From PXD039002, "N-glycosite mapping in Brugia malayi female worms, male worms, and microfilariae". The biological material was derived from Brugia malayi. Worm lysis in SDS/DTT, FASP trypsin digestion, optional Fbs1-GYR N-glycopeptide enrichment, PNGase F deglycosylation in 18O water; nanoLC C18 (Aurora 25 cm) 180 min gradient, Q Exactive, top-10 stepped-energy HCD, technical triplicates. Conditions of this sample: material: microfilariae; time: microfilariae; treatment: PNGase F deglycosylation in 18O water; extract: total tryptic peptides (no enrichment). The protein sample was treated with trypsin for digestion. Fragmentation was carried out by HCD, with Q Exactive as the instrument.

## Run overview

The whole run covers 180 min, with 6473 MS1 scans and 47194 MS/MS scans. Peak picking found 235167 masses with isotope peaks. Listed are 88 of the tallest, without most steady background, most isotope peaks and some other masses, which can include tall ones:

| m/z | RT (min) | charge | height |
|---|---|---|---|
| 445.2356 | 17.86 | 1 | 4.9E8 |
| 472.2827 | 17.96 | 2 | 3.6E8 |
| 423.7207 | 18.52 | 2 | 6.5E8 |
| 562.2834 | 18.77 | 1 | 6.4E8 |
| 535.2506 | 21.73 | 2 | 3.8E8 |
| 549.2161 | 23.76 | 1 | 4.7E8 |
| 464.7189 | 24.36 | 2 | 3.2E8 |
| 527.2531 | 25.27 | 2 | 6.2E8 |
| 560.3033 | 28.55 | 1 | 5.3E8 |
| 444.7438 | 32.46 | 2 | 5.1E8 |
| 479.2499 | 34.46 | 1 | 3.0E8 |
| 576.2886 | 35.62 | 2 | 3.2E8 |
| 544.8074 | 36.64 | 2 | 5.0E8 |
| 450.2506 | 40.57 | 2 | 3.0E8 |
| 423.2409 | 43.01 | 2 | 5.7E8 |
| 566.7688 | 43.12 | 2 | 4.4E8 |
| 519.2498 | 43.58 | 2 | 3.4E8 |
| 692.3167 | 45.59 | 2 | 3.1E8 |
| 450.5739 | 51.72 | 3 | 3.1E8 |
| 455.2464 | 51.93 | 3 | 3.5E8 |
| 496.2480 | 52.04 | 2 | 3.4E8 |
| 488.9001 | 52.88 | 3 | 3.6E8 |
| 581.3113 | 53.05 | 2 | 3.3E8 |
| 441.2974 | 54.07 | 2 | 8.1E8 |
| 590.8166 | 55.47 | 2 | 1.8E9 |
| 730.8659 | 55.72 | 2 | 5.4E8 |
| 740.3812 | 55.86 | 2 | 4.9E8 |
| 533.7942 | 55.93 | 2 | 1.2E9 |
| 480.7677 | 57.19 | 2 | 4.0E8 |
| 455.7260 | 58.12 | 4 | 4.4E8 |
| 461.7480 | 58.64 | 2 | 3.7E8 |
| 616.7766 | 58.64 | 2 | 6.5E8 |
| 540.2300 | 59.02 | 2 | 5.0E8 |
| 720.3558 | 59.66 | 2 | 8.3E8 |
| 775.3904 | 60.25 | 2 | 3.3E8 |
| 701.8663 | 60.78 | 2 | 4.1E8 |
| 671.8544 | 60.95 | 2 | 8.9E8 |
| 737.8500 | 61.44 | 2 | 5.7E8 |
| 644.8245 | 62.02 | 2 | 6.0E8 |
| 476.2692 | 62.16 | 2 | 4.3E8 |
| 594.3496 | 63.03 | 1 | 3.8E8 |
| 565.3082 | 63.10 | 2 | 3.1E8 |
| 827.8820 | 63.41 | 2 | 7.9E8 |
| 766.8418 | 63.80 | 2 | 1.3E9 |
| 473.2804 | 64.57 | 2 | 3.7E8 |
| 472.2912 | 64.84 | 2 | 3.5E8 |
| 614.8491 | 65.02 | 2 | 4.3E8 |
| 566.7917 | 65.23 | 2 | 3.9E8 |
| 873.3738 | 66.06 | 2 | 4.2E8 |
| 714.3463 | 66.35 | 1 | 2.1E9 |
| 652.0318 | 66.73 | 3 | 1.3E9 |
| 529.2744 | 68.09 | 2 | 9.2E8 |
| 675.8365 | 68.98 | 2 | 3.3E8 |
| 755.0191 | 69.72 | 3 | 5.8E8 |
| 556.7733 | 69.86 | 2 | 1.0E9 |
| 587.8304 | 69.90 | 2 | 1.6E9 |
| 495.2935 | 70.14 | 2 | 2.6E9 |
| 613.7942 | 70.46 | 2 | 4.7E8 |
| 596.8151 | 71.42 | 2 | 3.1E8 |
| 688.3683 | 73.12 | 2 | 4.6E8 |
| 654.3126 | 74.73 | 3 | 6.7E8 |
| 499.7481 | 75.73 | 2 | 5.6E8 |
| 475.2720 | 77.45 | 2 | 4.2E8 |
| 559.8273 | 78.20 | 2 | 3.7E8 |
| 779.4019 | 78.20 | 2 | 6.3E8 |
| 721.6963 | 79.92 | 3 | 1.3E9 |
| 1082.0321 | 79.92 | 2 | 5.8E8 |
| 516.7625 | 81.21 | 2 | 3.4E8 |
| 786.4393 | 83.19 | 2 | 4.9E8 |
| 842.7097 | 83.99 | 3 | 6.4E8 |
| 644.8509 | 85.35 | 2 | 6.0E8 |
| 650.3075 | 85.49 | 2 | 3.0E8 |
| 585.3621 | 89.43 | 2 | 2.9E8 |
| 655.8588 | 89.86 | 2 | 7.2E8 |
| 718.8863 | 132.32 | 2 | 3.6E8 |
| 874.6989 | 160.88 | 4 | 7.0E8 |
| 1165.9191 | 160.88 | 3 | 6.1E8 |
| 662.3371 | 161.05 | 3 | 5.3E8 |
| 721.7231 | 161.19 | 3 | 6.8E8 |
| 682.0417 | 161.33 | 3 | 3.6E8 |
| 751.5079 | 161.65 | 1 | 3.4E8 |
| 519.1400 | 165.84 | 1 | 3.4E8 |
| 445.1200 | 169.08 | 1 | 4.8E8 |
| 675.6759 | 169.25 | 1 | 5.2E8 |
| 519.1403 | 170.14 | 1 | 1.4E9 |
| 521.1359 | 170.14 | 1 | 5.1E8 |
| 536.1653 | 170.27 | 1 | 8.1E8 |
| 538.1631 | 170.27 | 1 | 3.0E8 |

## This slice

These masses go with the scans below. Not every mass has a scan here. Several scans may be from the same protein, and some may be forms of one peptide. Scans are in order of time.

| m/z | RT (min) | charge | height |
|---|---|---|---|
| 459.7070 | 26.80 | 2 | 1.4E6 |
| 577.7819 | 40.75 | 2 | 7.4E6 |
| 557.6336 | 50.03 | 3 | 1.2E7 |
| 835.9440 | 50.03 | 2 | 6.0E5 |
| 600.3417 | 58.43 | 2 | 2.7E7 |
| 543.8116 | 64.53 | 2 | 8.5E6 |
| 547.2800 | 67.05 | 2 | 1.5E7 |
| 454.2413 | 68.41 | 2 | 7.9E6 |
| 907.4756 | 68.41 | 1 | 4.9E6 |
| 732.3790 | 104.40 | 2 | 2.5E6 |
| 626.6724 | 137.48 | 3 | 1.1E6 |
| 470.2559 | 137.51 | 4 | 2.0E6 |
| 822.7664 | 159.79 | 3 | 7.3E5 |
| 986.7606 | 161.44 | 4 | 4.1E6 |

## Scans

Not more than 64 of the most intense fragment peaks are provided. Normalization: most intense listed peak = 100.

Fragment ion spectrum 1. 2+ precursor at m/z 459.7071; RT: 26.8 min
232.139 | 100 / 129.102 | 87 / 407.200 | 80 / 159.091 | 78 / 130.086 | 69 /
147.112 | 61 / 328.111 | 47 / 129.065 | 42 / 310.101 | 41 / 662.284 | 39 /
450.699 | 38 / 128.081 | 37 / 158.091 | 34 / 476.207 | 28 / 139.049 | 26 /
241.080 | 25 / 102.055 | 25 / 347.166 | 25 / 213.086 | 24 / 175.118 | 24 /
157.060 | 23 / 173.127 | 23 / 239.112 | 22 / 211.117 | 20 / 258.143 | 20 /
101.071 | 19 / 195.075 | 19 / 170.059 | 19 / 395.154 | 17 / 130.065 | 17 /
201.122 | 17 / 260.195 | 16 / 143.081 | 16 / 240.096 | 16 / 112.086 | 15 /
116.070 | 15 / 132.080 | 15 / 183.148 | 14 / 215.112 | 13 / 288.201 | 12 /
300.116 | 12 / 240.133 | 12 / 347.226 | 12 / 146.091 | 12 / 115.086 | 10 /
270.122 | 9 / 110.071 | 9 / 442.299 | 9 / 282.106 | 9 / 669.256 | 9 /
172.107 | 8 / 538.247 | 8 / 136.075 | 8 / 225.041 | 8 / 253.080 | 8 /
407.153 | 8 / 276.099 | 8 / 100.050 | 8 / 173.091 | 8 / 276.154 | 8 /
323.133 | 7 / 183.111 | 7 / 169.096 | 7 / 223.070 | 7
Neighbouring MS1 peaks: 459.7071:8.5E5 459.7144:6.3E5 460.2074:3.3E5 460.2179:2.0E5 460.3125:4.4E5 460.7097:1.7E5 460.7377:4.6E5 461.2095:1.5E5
Annotation: 101.071 (a1); 102.055 (imm E); 112.086 (imm R-17); 158.091 (y1-17); 159.091 (imm W); 175.118 (y1); 215.112 (y2-17); 232.139 (y2); 239.112 (b2-18); 240.096 (b2-17); 323.133 (y5-17(2+)); 347.166 (y3); 450.699 (p-18(2+)); 476.207 (y4); 662.284 (y5); 669.256 (b5-18)
ID: QQWEDGR, confident
Protein: BMA-LGC-34, isoform a (Bma-lgc-34, A0A1P6C6I1)

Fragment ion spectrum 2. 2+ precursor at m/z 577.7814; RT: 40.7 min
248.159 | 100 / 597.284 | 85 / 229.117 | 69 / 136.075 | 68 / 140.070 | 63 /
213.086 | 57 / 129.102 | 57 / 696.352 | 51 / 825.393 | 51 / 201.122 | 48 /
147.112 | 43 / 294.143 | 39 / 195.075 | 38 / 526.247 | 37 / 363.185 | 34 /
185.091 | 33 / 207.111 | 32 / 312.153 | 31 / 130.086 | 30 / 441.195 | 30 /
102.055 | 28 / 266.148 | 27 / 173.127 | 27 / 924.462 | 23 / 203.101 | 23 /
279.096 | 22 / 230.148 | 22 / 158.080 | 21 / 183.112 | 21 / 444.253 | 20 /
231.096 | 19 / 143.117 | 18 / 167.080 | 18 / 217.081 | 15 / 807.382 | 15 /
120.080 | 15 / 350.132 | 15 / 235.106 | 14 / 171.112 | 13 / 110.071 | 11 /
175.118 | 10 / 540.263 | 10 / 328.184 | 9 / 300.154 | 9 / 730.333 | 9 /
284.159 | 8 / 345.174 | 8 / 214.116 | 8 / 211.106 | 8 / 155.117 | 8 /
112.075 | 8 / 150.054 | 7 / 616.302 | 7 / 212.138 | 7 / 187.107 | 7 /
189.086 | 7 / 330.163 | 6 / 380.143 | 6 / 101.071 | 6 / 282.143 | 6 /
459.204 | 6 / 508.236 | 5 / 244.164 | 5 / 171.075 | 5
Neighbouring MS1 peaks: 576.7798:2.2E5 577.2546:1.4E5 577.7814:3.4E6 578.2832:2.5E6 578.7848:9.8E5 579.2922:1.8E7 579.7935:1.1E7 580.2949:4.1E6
Annotation: 102.055 (a1); 129.102 (y1-18); 130.086 (y1-17); 136.075 (imm Y); 143.117 (VA-28 internal); 147.112 (y1); 171.112 (VA internal); 173.127 (TV-28 internal); 183.112 (TV-18 internal); 189.086 (DT-28 internal); 201.122 (TV internal); 203.101 (a2); 207.111 (AY-28 internal); 211.106 (VE-18 internal); 213.086 (b2-18); 217.081 (DT internal); 229.117 (VE internal); 230.148 (y2-18); 231.096 (b2); 235.106 (AY internal); 248.159 (y2); 279.096 (YD internal); 282.143 (EVA-18 internal); 300.154 (EVA internal); 312.153 (b3-18); 328.184 (VEV internal); 330.163 (b3); 345.174 (y3-18); 350.132 (AYD internal); 363.185 (y3); 380.143 (YDT internal); 441.195 (b4-18); 459.204 (b4); 508.236 (y4-18); 526.247 (y4); 540.263 (b5-18); 597.284 (y5); 696.352 (y6); 807.382 (y7-18); 825.393 (y7); 924.462 (y8)
ID: ETVEVAYDTK, confident
Protein: BMA-LGC-34, isoform a (Bma-lgc-34, A0A1P6C6I1)

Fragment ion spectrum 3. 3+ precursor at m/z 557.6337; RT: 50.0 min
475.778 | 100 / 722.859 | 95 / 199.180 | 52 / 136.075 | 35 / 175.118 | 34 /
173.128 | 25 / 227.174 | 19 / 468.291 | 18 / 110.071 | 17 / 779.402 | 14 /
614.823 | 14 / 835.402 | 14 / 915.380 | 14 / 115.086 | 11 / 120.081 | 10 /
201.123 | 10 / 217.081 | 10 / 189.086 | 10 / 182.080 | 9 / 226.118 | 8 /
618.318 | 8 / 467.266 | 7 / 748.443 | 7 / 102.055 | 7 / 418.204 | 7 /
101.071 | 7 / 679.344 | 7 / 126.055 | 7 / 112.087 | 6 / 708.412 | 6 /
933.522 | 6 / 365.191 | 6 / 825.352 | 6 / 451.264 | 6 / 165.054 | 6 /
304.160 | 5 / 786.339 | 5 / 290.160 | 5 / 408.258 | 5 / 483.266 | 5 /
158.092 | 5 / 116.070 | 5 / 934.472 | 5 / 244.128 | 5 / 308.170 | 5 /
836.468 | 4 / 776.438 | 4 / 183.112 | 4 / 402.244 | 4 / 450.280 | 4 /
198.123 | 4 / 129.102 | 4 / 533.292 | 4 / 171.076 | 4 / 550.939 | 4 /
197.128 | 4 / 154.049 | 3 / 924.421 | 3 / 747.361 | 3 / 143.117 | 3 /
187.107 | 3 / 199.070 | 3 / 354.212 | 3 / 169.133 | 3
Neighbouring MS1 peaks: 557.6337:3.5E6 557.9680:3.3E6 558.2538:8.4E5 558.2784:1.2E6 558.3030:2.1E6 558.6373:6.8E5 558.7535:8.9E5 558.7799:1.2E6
Annotation: 101.071 (imm Q); 102.055 (imm E); 112.087 (imm R-17); 136.075 (imm Y); 158.092 (y1-17); 169.133 (PV-28 internal); 173.128 (LS-28 internal); 175.118 (y1); 183.112 (LS-18 internal); 189.086 (SE-28 internal); 197.128 (PV internal); 198.123 (PQ-28 internal); 199.070 (SE-18 internal); 199.180 (a2); 201.123 (LS internal); 217.081 (SE internal); 226.118 (PQ internal); 227.174 (b2); 354.212 (y3-17); 450.280 (y4-18); 451.264 (y4-17); 467.266 (y8-17(2+)); 468.291 (y4); 475.778 (y8(2+)); 483.266 (PQTR internal); 533.292 (y9(2+)); 614.823 (y10(2+)); 679.344 (y11(2+)); 708.412 (y6-17); 722.859 (y12(2+)); 779.402 (y13(2+)); 836.468 (y7-17); 933.522 (y8-17)
ID: ILSEYDPQTRPPVR, confident
Protein: BMA-LGC-34, isoform a (Bma-lgc-34, A0A1P6C6I1)

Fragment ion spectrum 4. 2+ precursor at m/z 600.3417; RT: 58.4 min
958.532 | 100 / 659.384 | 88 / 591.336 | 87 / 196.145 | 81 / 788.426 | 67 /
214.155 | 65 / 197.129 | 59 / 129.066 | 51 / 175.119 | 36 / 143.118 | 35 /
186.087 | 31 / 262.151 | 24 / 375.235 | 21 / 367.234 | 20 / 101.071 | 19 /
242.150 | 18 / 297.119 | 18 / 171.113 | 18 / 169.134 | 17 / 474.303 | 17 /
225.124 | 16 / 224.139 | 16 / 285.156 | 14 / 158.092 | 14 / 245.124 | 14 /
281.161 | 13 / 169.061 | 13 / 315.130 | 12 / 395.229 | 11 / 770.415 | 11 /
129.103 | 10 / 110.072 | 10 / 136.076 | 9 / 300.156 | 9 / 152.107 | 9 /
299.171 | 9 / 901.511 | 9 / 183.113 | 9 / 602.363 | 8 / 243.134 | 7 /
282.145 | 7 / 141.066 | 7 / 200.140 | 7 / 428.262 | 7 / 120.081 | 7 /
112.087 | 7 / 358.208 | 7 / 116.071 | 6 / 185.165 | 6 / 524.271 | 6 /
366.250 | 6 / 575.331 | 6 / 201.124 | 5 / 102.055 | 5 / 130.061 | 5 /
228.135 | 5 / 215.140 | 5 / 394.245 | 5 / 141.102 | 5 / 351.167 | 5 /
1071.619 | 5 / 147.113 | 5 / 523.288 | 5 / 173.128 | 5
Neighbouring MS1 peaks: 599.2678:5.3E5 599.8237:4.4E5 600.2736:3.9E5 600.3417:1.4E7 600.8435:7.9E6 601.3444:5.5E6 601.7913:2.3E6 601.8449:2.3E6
Annotation: 101.071 (a1); 102.055 (imm E); 112.087 (imm R-17); 143.118 (IG-28 internal); 158.092 (y1-17); 171.113 (IG internal); 173.128 (LS-28 internal); 175.119 (y1); 183.113 (LS-18 internal); 186.087 (GQ internal); 200.140 (QV-28 internal); 201.124 (LS internal); 214.155 (a2); 215.140 (LE-28 internal); 224.139 (b2-18); 225.124 (b2-17); 228.135 (QV internal); 242.150 (b2); 243.134 (LE internal); 245.124 (y2-17); 262.151 (y2); 281.161 (b3-18); 282.145 (b3-17); 285.156 (GQV internal); 297.119 (EGQ-18 internal); 299.171 (b3); 300.156 (GLE internal); 315.130 (EGQ internal); 358.208 (y3-17); 375.235 (y3); 394.245 (b4-18); 395.229 (b4-17); 474.303 (y4); 523.288 (b5-18); 524.271 (b5-17); 591.336 (p-18(2+)); 602.363 (y5); 659.384 (y6); 770.415 (y7-18); 788.426 (y7); 901.511 (y8); 958.532 (y9); 1071.619 (y10)
ID: QIGLEGQVLSR, confident
Protein: BMA-LGC-34, isoform a (Bma-lgc-34, A0A1P6C6I1)

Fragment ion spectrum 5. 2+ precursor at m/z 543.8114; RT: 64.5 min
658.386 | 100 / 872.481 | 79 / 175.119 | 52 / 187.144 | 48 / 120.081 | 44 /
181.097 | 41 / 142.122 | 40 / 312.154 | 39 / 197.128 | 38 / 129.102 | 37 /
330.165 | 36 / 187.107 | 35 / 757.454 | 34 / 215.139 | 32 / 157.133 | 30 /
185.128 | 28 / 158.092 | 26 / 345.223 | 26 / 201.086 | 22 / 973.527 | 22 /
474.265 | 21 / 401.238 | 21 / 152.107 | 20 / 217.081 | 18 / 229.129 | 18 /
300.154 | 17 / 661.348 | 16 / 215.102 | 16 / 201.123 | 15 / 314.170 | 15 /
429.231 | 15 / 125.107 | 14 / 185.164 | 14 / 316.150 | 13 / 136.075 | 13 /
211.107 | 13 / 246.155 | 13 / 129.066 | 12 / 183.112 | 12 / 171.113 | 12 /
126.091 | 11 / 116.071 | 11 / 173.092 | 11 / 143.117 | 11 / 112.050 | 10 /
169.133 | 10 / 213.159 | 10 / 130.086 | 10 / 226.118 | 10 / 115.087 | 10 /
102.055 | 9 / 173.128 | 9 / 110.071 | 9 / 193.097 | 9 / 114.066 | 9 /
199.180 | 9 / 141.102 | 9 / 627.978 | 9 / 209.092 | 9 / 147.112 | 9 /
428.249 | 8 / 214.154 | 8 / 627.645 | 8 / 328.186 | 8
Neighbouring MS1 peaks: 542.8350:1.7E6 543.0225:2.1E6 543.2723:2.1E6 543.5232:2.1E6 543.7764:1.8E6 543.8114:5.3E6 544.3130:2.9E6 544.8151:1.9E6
Annotation: 102.055 (imm E); 143.117 (VA-28 internal); 157.133 (IA-28 internal); 158.092 (y1-17); 171.113 (VA internal); 173.092 (AE-28 internal); 175.119 (y1); 185.128 (IA internal); 185.164 (VI-28 internal); 187.107 (DV-28 internal); 187.144 (a2); 197.128 (b2-18); 201.086 (AE internal); 213.159 (VI internal); 215.102 (DV internal); 215.139 (b2); 217.081 (TD internal); 229.129 (y2-17); 246.155 (y2); 300.154 (AEV internal); 312.154 (b3-18); 314.170 (IAE internal); 316.150 (TDV internal); 328.186 (DVI internal); 330.165 (b3); 345.223 (y3); 401.238 (a4); 429.231 (b4); 474.265 (y4); 658.386 (y6); 757.454 (y7); 872.481 (y8); 973.527 (y9)
ID: LTDVIAEVAR, confident
Protein: BMA-IMB-3, isoform e (Bma-imb-3, A0A1P6BWR2)

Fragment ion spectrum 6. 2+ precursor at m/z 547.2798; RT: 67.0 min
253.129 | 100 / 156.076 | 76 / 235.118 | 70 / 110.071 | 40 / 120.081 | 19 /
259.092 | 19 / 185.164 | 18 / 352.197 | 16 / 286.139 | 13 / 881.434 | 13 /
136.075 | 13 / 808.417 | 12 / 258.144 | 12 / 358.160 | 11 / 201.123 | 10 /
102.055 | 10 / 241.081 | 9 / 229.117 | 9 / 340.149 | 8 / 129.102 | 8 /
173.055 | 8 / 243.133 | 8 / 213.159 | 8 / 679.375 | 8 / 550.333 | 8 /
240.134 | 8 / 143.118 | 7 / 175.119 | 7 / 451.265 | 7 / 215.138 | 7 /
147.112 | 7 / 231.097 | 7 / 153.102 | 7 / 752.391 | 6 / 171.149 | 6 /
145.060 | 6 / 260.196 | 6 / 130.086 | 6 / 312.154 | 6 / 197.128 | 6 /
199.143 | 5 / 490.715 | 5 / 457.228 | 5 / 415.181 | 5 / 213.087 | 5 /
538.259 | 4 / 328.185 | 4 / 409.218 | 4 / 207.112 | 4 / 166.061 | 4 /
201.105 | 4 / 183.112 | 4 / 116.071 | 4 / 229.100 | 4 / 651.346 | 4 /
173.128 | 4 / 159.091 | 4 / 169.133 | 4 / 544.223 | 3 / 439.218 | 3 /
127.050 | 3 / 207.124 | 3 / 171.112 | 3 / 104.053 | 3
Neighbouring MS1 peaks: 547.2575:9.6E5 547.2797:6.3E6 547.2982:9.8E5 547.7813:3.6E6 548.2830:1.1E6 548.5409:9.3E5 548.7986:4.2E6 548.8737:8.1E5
Annotation: 102.055 (imm E); 110.071 (imm H); 143.118 (GI-28 internal); 145.060 (a2); 156.076 (y1); 169.133 (VP-28 internal); 171.112 (GI internal); 171.149 (VV-28 internal); 173.055 (b2); 197.128 (VP internal); 199.143 (VV internal); 201.123 (EV-28 internal); 215.138 (IE-28 internal); 229.117 (EV internal); 231.097 (EE-28 internal); 235.118 (y2-18); 241.081 (EE-18 internal); 243.133 (IE internal); 253.129 (y2); 258.144 (a3); 259.092 (EE internal); 286.139 (b3); 328.185 (EVV internal); 340.149 (EEV-18 internal); 352.197 (y3); 358.160 (EEV internal); 415.181 (b4); 451.265 (y4); 457.228 (EEVV internal); 544.223 (b5); 550.333 (y5); 679.375 (y6); 808.417 (y7)
ID: DGIEEVVVPH, confident
Protein: BMA-LGC-34, isoform a (Bma-lgc-34, A0A1P6C6I1)

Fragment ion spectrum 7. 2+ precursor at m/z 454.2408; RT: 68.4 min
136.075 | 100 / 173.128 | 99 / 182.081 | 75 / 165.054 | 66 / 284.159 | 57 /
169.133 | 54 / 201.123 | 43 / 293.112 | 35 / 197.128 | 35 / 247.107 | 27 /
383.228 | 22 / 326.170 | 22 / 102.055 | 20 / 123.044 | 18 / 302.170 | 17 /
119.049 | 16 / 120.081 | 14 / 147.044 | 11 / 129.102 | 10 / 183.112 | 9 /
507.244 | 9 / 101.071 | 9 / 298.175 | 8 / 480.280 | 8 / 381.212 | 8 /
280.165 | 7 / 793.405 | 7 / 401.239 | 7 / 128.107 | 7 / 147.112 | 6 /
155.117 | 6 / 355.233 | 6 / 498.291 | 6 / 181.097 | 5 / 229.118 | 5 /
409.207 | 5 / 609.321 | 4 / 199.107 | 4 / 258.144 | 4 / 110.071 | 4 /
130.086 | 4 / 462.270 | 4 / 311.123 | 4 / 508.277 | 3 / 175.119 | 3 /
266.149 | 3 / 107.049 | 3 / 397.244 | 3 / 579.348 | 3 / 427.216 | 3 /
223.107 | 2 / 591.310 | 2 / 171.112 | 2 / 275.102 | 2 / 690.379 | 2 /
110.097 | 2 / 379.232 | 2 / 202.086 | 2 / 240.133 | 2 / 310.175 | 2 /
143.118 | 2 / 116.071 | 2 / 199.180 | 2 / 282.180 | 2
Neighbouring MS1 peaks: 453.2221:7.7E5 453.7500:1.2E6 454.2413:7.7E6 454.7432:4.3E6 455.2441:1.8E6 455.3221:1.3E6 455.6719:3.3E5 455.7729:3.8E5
Annotation: 102.055 (imm E); 136.075 (imm Y); 169.133 (VP-28 internal); 173.128 (a2); 182.081 (y1); 183.112 (b2-18); 197.128 (VP internal); 201.123 (b2); 229.118 (VE internal); 280.165 (TVP-18 internal); 284.159 (b3-18); 293.112 (y2-18); 298.175 (TVP internal); 302.170 (b3); 311.123 (y2); 326.170 (PVE internal); 383.228 (b4-18); 397.244 (VTVP internal); 401.239 (b4); 480.280 (b5-18); 498.291 (b5); 507.244 (y4); 579.348 (b6-18)
ID: TVTVPVEY, confident
Protein: BMA-LGC-34, isoform a (Bma-lgc-34, A0A1P6C6I1)

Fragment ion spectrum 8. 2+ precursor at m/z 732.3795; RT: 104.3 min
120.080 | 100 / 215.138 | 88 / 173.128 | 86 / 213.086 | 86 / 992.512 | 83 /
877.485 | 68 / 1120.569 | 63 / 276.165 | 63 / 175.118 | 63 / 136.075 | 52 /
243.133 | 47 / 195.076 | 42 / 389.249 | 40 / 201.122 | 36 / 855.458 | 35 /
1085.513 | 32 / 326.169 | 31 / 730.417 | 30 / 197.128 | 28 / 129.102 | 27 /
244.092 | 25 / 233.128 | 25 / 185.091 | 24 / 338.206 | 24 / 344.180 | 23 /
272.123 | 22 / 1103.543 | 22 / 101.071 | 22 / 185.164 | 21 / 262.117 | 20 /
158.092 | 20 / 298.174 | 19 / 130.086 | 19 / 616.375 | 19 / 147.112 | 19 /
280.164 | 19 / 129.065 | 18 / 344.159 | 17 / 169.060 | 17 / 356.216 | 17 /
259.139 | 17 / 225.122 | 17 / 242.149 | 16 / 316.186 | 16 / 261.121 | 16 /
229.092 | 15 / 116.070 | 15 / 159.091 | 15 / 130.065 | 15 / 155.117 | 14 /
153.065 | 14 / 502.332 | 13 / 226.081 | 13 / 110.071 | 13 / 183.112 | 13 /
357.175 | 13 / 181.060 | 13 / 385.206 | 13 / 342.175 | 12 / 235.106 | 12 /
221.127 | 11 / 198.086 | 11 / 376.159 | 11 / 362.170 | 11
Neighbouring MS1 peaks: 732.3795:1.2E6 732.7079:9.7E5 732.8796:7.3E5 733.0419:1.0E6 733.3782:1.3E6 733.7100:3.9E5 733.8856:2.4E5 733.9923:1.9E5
Annotation: 101.071 (imm Q); 116.070 (a1); 120.080 (imm F); 158.092 (y1-17); 173.128 (SL-28 internal); 175.118 (y1); 183.112 (SL-18 internal); 197.128 (IT-18 internal); 201.122 (SL internal); 213.086 (b2-18); 215.138 (IT internal); 229.092 (NN internal); 242.149 (LQ internal); 244.092 (QD internal); 259.139 (y2-17); 262.117 (FN internal); 276.165 (y2); 316.186 (a3); 326.169 (b3-18); 342.175 (NNL internal); 344.180 (b3); 357.175 (LQD internal); 376.159 (FNN internal); 389.249 (y3); 502.332 (y4); 616.375 (y5); 730.417 (y6); 877.485 (y7); 992.512 (y8); 1103.543 (y9-17); 1120.569 (y9)
ID: [Acetyl]-TSLQDFNNLITR, confident
Protein: BMA-IMB-3, isoform e (Bma-imb-3, A0A1P6BWR2)

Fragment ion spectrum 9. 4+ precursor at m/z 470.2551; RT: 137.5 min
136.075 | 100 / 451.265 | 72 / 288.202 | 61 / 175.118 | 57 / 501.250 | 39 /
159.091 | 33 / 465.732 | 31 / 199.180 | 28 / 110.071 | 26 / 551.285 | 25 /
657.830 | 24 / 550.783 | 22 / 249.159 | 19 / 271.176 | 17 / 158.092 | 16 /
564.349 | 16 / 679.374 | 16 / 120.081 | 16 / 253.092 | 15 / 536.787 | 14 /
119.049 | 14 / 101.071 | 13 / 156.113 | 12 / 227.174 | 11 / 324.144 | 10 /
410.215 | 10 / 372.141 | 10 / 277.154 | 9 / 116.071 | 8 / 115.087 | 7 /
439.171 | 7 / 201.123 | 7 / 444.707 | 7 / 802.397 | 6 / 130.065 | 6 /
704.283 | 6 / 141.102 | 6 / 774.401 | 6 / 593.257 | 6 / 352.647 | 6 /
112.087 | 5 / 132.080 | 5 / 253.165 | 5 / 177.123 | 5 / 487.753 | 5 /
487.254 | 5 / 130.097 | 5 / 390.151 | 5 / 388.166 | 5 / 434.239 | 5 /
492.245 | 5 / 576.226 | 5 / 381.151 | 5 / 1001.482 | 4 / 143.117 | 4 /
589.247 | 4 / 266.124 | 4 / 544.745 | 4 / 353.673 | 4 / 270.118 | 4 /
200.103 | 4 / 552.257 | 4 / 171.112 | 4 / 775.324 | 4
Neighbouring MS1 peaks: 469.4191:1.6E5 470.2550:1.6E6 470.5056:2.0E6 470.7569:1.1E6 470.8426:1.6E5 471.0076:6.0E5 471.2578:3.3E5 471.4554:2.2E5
Annotation: 101.071 (imm Q); 110.071 (imm H); 112.087 (imm R-17); 136.075 (imm Y); 143.117 (AV-28 internal); 158.092 (y1-17); 159.091 (imm W); 171.112 (AV internal); 175.118 (y1); 199.180 (a2); 200.103 (QA internal); 227.174 (b2); 249.159 (LY-28 internal); 253.092 (HD internal); 266.124 (HQ internal); 271.176 (y2-17); 277.154 (LY internal); 288.202 (y2); 324.144 (WH internal); 381.151 (DHQ internal); 390.151 (HDH internal); 434.239 (y3-17); 439.171 (WHD internal); 451.265 (y3); 465.732 (b7(2+)); 492.245 (b8-18(2+)); 501.250 (b8(2+)); 550.783 (b9(2+)); 551.285 (y13(3+)); 552.257 (LWHD internal); 564.349 (y4); 576.226 (WHDH internal); 657.830 (b11(2+)); 679.374 (y5); 774.401 (a6); 802.397 (b6); 1001.482 (b8)
ID: ILWHDHQAVVDLYLR, confident
Protein: BMA-LGC-34, isoform a (Bma-lgc-34, A0A1P6C6I1)

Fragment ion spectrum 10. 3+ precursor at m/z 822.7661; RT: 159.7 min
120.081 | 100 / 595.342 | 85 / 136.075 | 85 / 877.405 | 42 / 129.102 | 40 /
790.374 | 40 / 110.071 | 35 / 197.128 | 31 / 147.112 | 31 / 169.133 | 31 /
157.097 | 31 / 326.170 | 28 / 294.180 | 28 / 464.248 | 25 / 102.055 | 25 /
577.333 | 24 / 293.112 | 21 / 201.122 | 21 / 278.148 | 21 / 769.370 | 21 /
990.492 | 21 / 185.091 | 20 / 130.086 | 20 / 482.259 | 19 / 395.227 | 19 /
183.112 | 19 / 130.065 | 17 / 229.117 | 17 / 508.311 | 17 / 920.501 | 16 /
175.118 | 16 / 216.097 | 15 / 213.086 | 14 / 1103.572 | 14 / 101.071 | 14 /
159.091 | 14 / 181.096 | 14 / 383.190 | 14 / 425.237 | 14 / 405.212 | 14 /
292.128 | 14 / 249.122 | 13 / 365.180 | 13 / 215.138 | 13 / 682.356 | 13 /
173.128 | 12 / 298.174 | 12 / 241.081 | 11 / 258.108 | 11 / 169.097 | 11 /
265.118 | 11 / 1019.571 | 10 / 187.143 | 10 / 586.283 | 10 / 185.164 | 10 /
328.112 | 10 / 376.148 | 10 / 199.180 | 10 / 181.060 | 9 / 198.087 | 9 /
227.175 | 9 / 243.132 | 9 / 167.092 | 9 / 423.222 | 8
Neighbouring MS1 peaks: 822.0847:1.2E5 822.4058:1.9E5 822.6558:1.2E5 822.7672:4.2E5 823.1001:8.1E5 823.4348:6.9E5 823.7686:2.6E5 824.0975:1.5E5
Annotation: 101.071 (imm Q); 102.055 (imm E); 120.081 (imm F); 129.102 (y1-18); 130.086 (y1-17); 136.075 (imm Y); 147.112 (y1); 157.097 (a2); 169.133 (PV-28 internal); 173.128 (TV-28 internal); 183.112 (TV-18 internal); 185.091 (b2); 197.128 (PV internal); 198.087 (SQ-18 internal); 199.180 (LL-28 internal); 201.122 (TV internal); 215.138 (EL-28 internal); 216.097 (SQ internal); 227.175 (LL internal); 229.117 (VE internal); 243.132 (EL internal); 258.108 (QE internal); 265.118 (YE-28 internal); 292.128 (SGF internal); 293.112 (YE internal); 294.180 (y2); 298.174 (PTV internal); 326.170 (PVE internal); 365.180 (b4-18); 383.190 (b4); 395.227 (PPTV internal); 405.212 (y3-18); 423.222 (y3); 425.237 (PVEV internal); 464.248 (b5-18); 482.259 (b5); 508.311 (PPTVI internal); 577.333 (b6-18); 586.283 (y4); 595.342 (b6); 790.374 (y6); 877.405 (y7); 920.501 (b9); 990.492 (y8); 1019.571 (b10); 1103.572 (y9)
ID: SPPTVIPVEVSQELLSGFYEFK, confident
Protein: BMA-LGC-34, isoform a (Bma-lgc-34, A0A1P6C6I1)

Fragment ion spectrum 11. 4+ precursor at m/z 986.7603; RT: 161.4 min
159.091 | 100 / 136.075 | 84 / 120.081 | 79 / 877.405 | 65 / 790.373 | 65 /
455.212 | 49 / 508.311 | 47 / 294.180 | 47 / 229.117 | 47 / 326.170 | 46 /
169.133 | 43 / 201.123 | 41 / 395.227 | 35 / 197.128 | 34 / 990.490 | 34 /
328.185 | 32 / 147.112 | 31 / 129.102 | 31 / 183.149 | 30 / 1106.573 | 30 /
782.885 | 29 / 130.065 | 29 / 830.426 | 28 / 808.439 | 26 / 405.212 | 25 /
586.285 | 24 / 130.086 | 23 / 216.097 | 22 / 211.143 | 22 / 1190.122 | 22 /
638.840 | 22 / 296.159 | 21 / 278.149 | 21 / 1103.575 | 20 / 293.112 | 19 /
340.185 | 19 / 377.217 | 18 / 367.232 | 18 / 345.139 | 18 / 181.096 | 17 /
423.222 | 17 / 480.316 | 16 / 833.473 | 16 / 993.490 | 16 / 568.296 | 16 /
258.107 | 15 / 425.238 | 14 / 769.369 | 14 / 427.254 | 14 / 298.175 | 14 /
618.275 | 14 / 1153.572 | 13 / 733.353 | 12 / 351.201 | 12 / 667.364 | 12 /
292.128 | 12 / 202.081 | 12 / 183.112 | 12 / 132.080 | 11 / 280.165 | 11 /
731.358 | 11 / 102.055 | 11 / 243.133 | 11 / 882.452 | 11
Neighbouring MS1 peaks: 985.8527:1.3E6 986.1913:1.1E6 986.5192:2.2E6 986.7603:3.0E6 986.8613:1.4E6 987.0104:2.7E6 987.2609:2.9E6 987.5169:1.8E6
Annotation: 102.055 (imm E); 120.081 (imm F); 129.102 (y1-18); 130.086 (y1-17); 136.075 (imm Y); 147.112 (y1); 159.091 (imm W); 169.133 (PV-28 internal); 183.112 (TV-18 internal); 183.149 (PI-28 internal); 197.128 (PV internal); 201.123 (TV internal); 202.081 (NS internal); 211.143 (PI internal); 216.097 (SQ internal); 229.117 (DI internal); 243.133 (IE internal); 258.107 (QE internal); 278.149 (PPT-18 internal); 280.165 (PTV-18 internal); 292.128 (SGF internal); 293.112 (YE internal); 294.180 (y2); 296.159 (PPT internal); 298.175 (PTV internal); 326.170 (PVE internal); 328.185 (DIV internal); 340.185 (PIE internal); 345.139 (SQE internal); 395.227 (PPTV internal); 405.212 (y3-18); 423.222 (y3); 425.238 (PVEV internal); 455.212 (PIED internal); 508.311 (PPTVI internal); 568.296 (PIEDI internal); 586.285 (y4); 618.275 (b5); 667.364 (PIEDIV internal); 731.358 (b6); 733.353 (y5); 790.373 (y6); 830.426 (b7); 877.405 (y7); 990.490 (y8); 993.490 (b8); 1103.575 (y9); 1106.573 (b9); 1190.122 (y21(2+))
ID: YPIEDIVYLWANSPPTVIPVEVSQELLSGFYEFK as its M+1 isotope, probable
Protein: BMA-LGC-34, isoform a (Bma-lgc-34, A0A1P6C6I1)

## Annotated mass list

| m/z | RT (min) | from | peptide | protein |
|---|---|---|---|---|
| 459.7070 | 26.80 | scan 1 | QQWEDGR | Bma-lgc-34 |
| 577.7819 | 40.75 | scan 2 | ETVEVAYDTK | Bma-lgc-34 |
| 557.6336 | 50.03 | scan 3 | ILSEYDPQTRPPVR | Bma-lgc-34 |
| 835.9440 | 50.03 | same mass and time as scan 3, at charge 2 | ILSEYDPQTRPPVR | Bma-lgc-34 |
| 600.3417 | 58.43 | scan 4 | QIGLEGQVLSR | Bma-lgc-34 |
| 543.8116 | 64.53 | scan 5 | LTDVIAEVAR | Bma-imb-3 |
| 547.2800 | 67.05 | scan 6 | DGIEEVVVPH | Bma-lgc-34 |
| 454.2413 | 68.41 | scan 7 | TVTVPVEY | Bma-lgc-34 |
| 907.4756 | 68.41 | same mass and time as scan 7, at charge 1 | TVTVPVEY | Bma-lgc-34 |
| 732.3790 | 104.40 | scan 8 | [Acetyl]-TSLQDFNNLITR | Bma-imb-3 |
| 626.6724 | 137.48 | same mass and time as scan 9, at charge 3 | ILWHDHQAVVDLYLR | Bma-lgc-34 |
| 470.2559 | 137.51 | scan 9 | ILWHDHQAVVDLYLR | Bma-lgc-34 |
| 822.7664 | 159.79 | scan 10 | SPPTVIPVEVSQELLSGFYEFK | Bma-lgc-34 |
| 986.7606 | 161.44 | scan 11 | YPIEDIVYLWANSPPTVIPVEVSQELLSGFYEFK as its M+1 isotope | Bma-lgc-34 |

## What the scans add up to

- Scans 1, 2, 3, 4, 6, 7, 9, 10 and 11: 9 peptides of BMA-LGC-34, isoform a (Bma-lgc-34, A0A1P6C6I1). These scans cover residues 37-61, 80-101, 110-119, 159-166, 187-220 and 362-371 of its 406 residues.
- Scans 5 and 8: 2 peptides of BMA-IMB-3, isoform e (Bma-imb-3, A0A1P6BWR2). These scans cover residues 35-46 and 138-147 of its 1136 residues.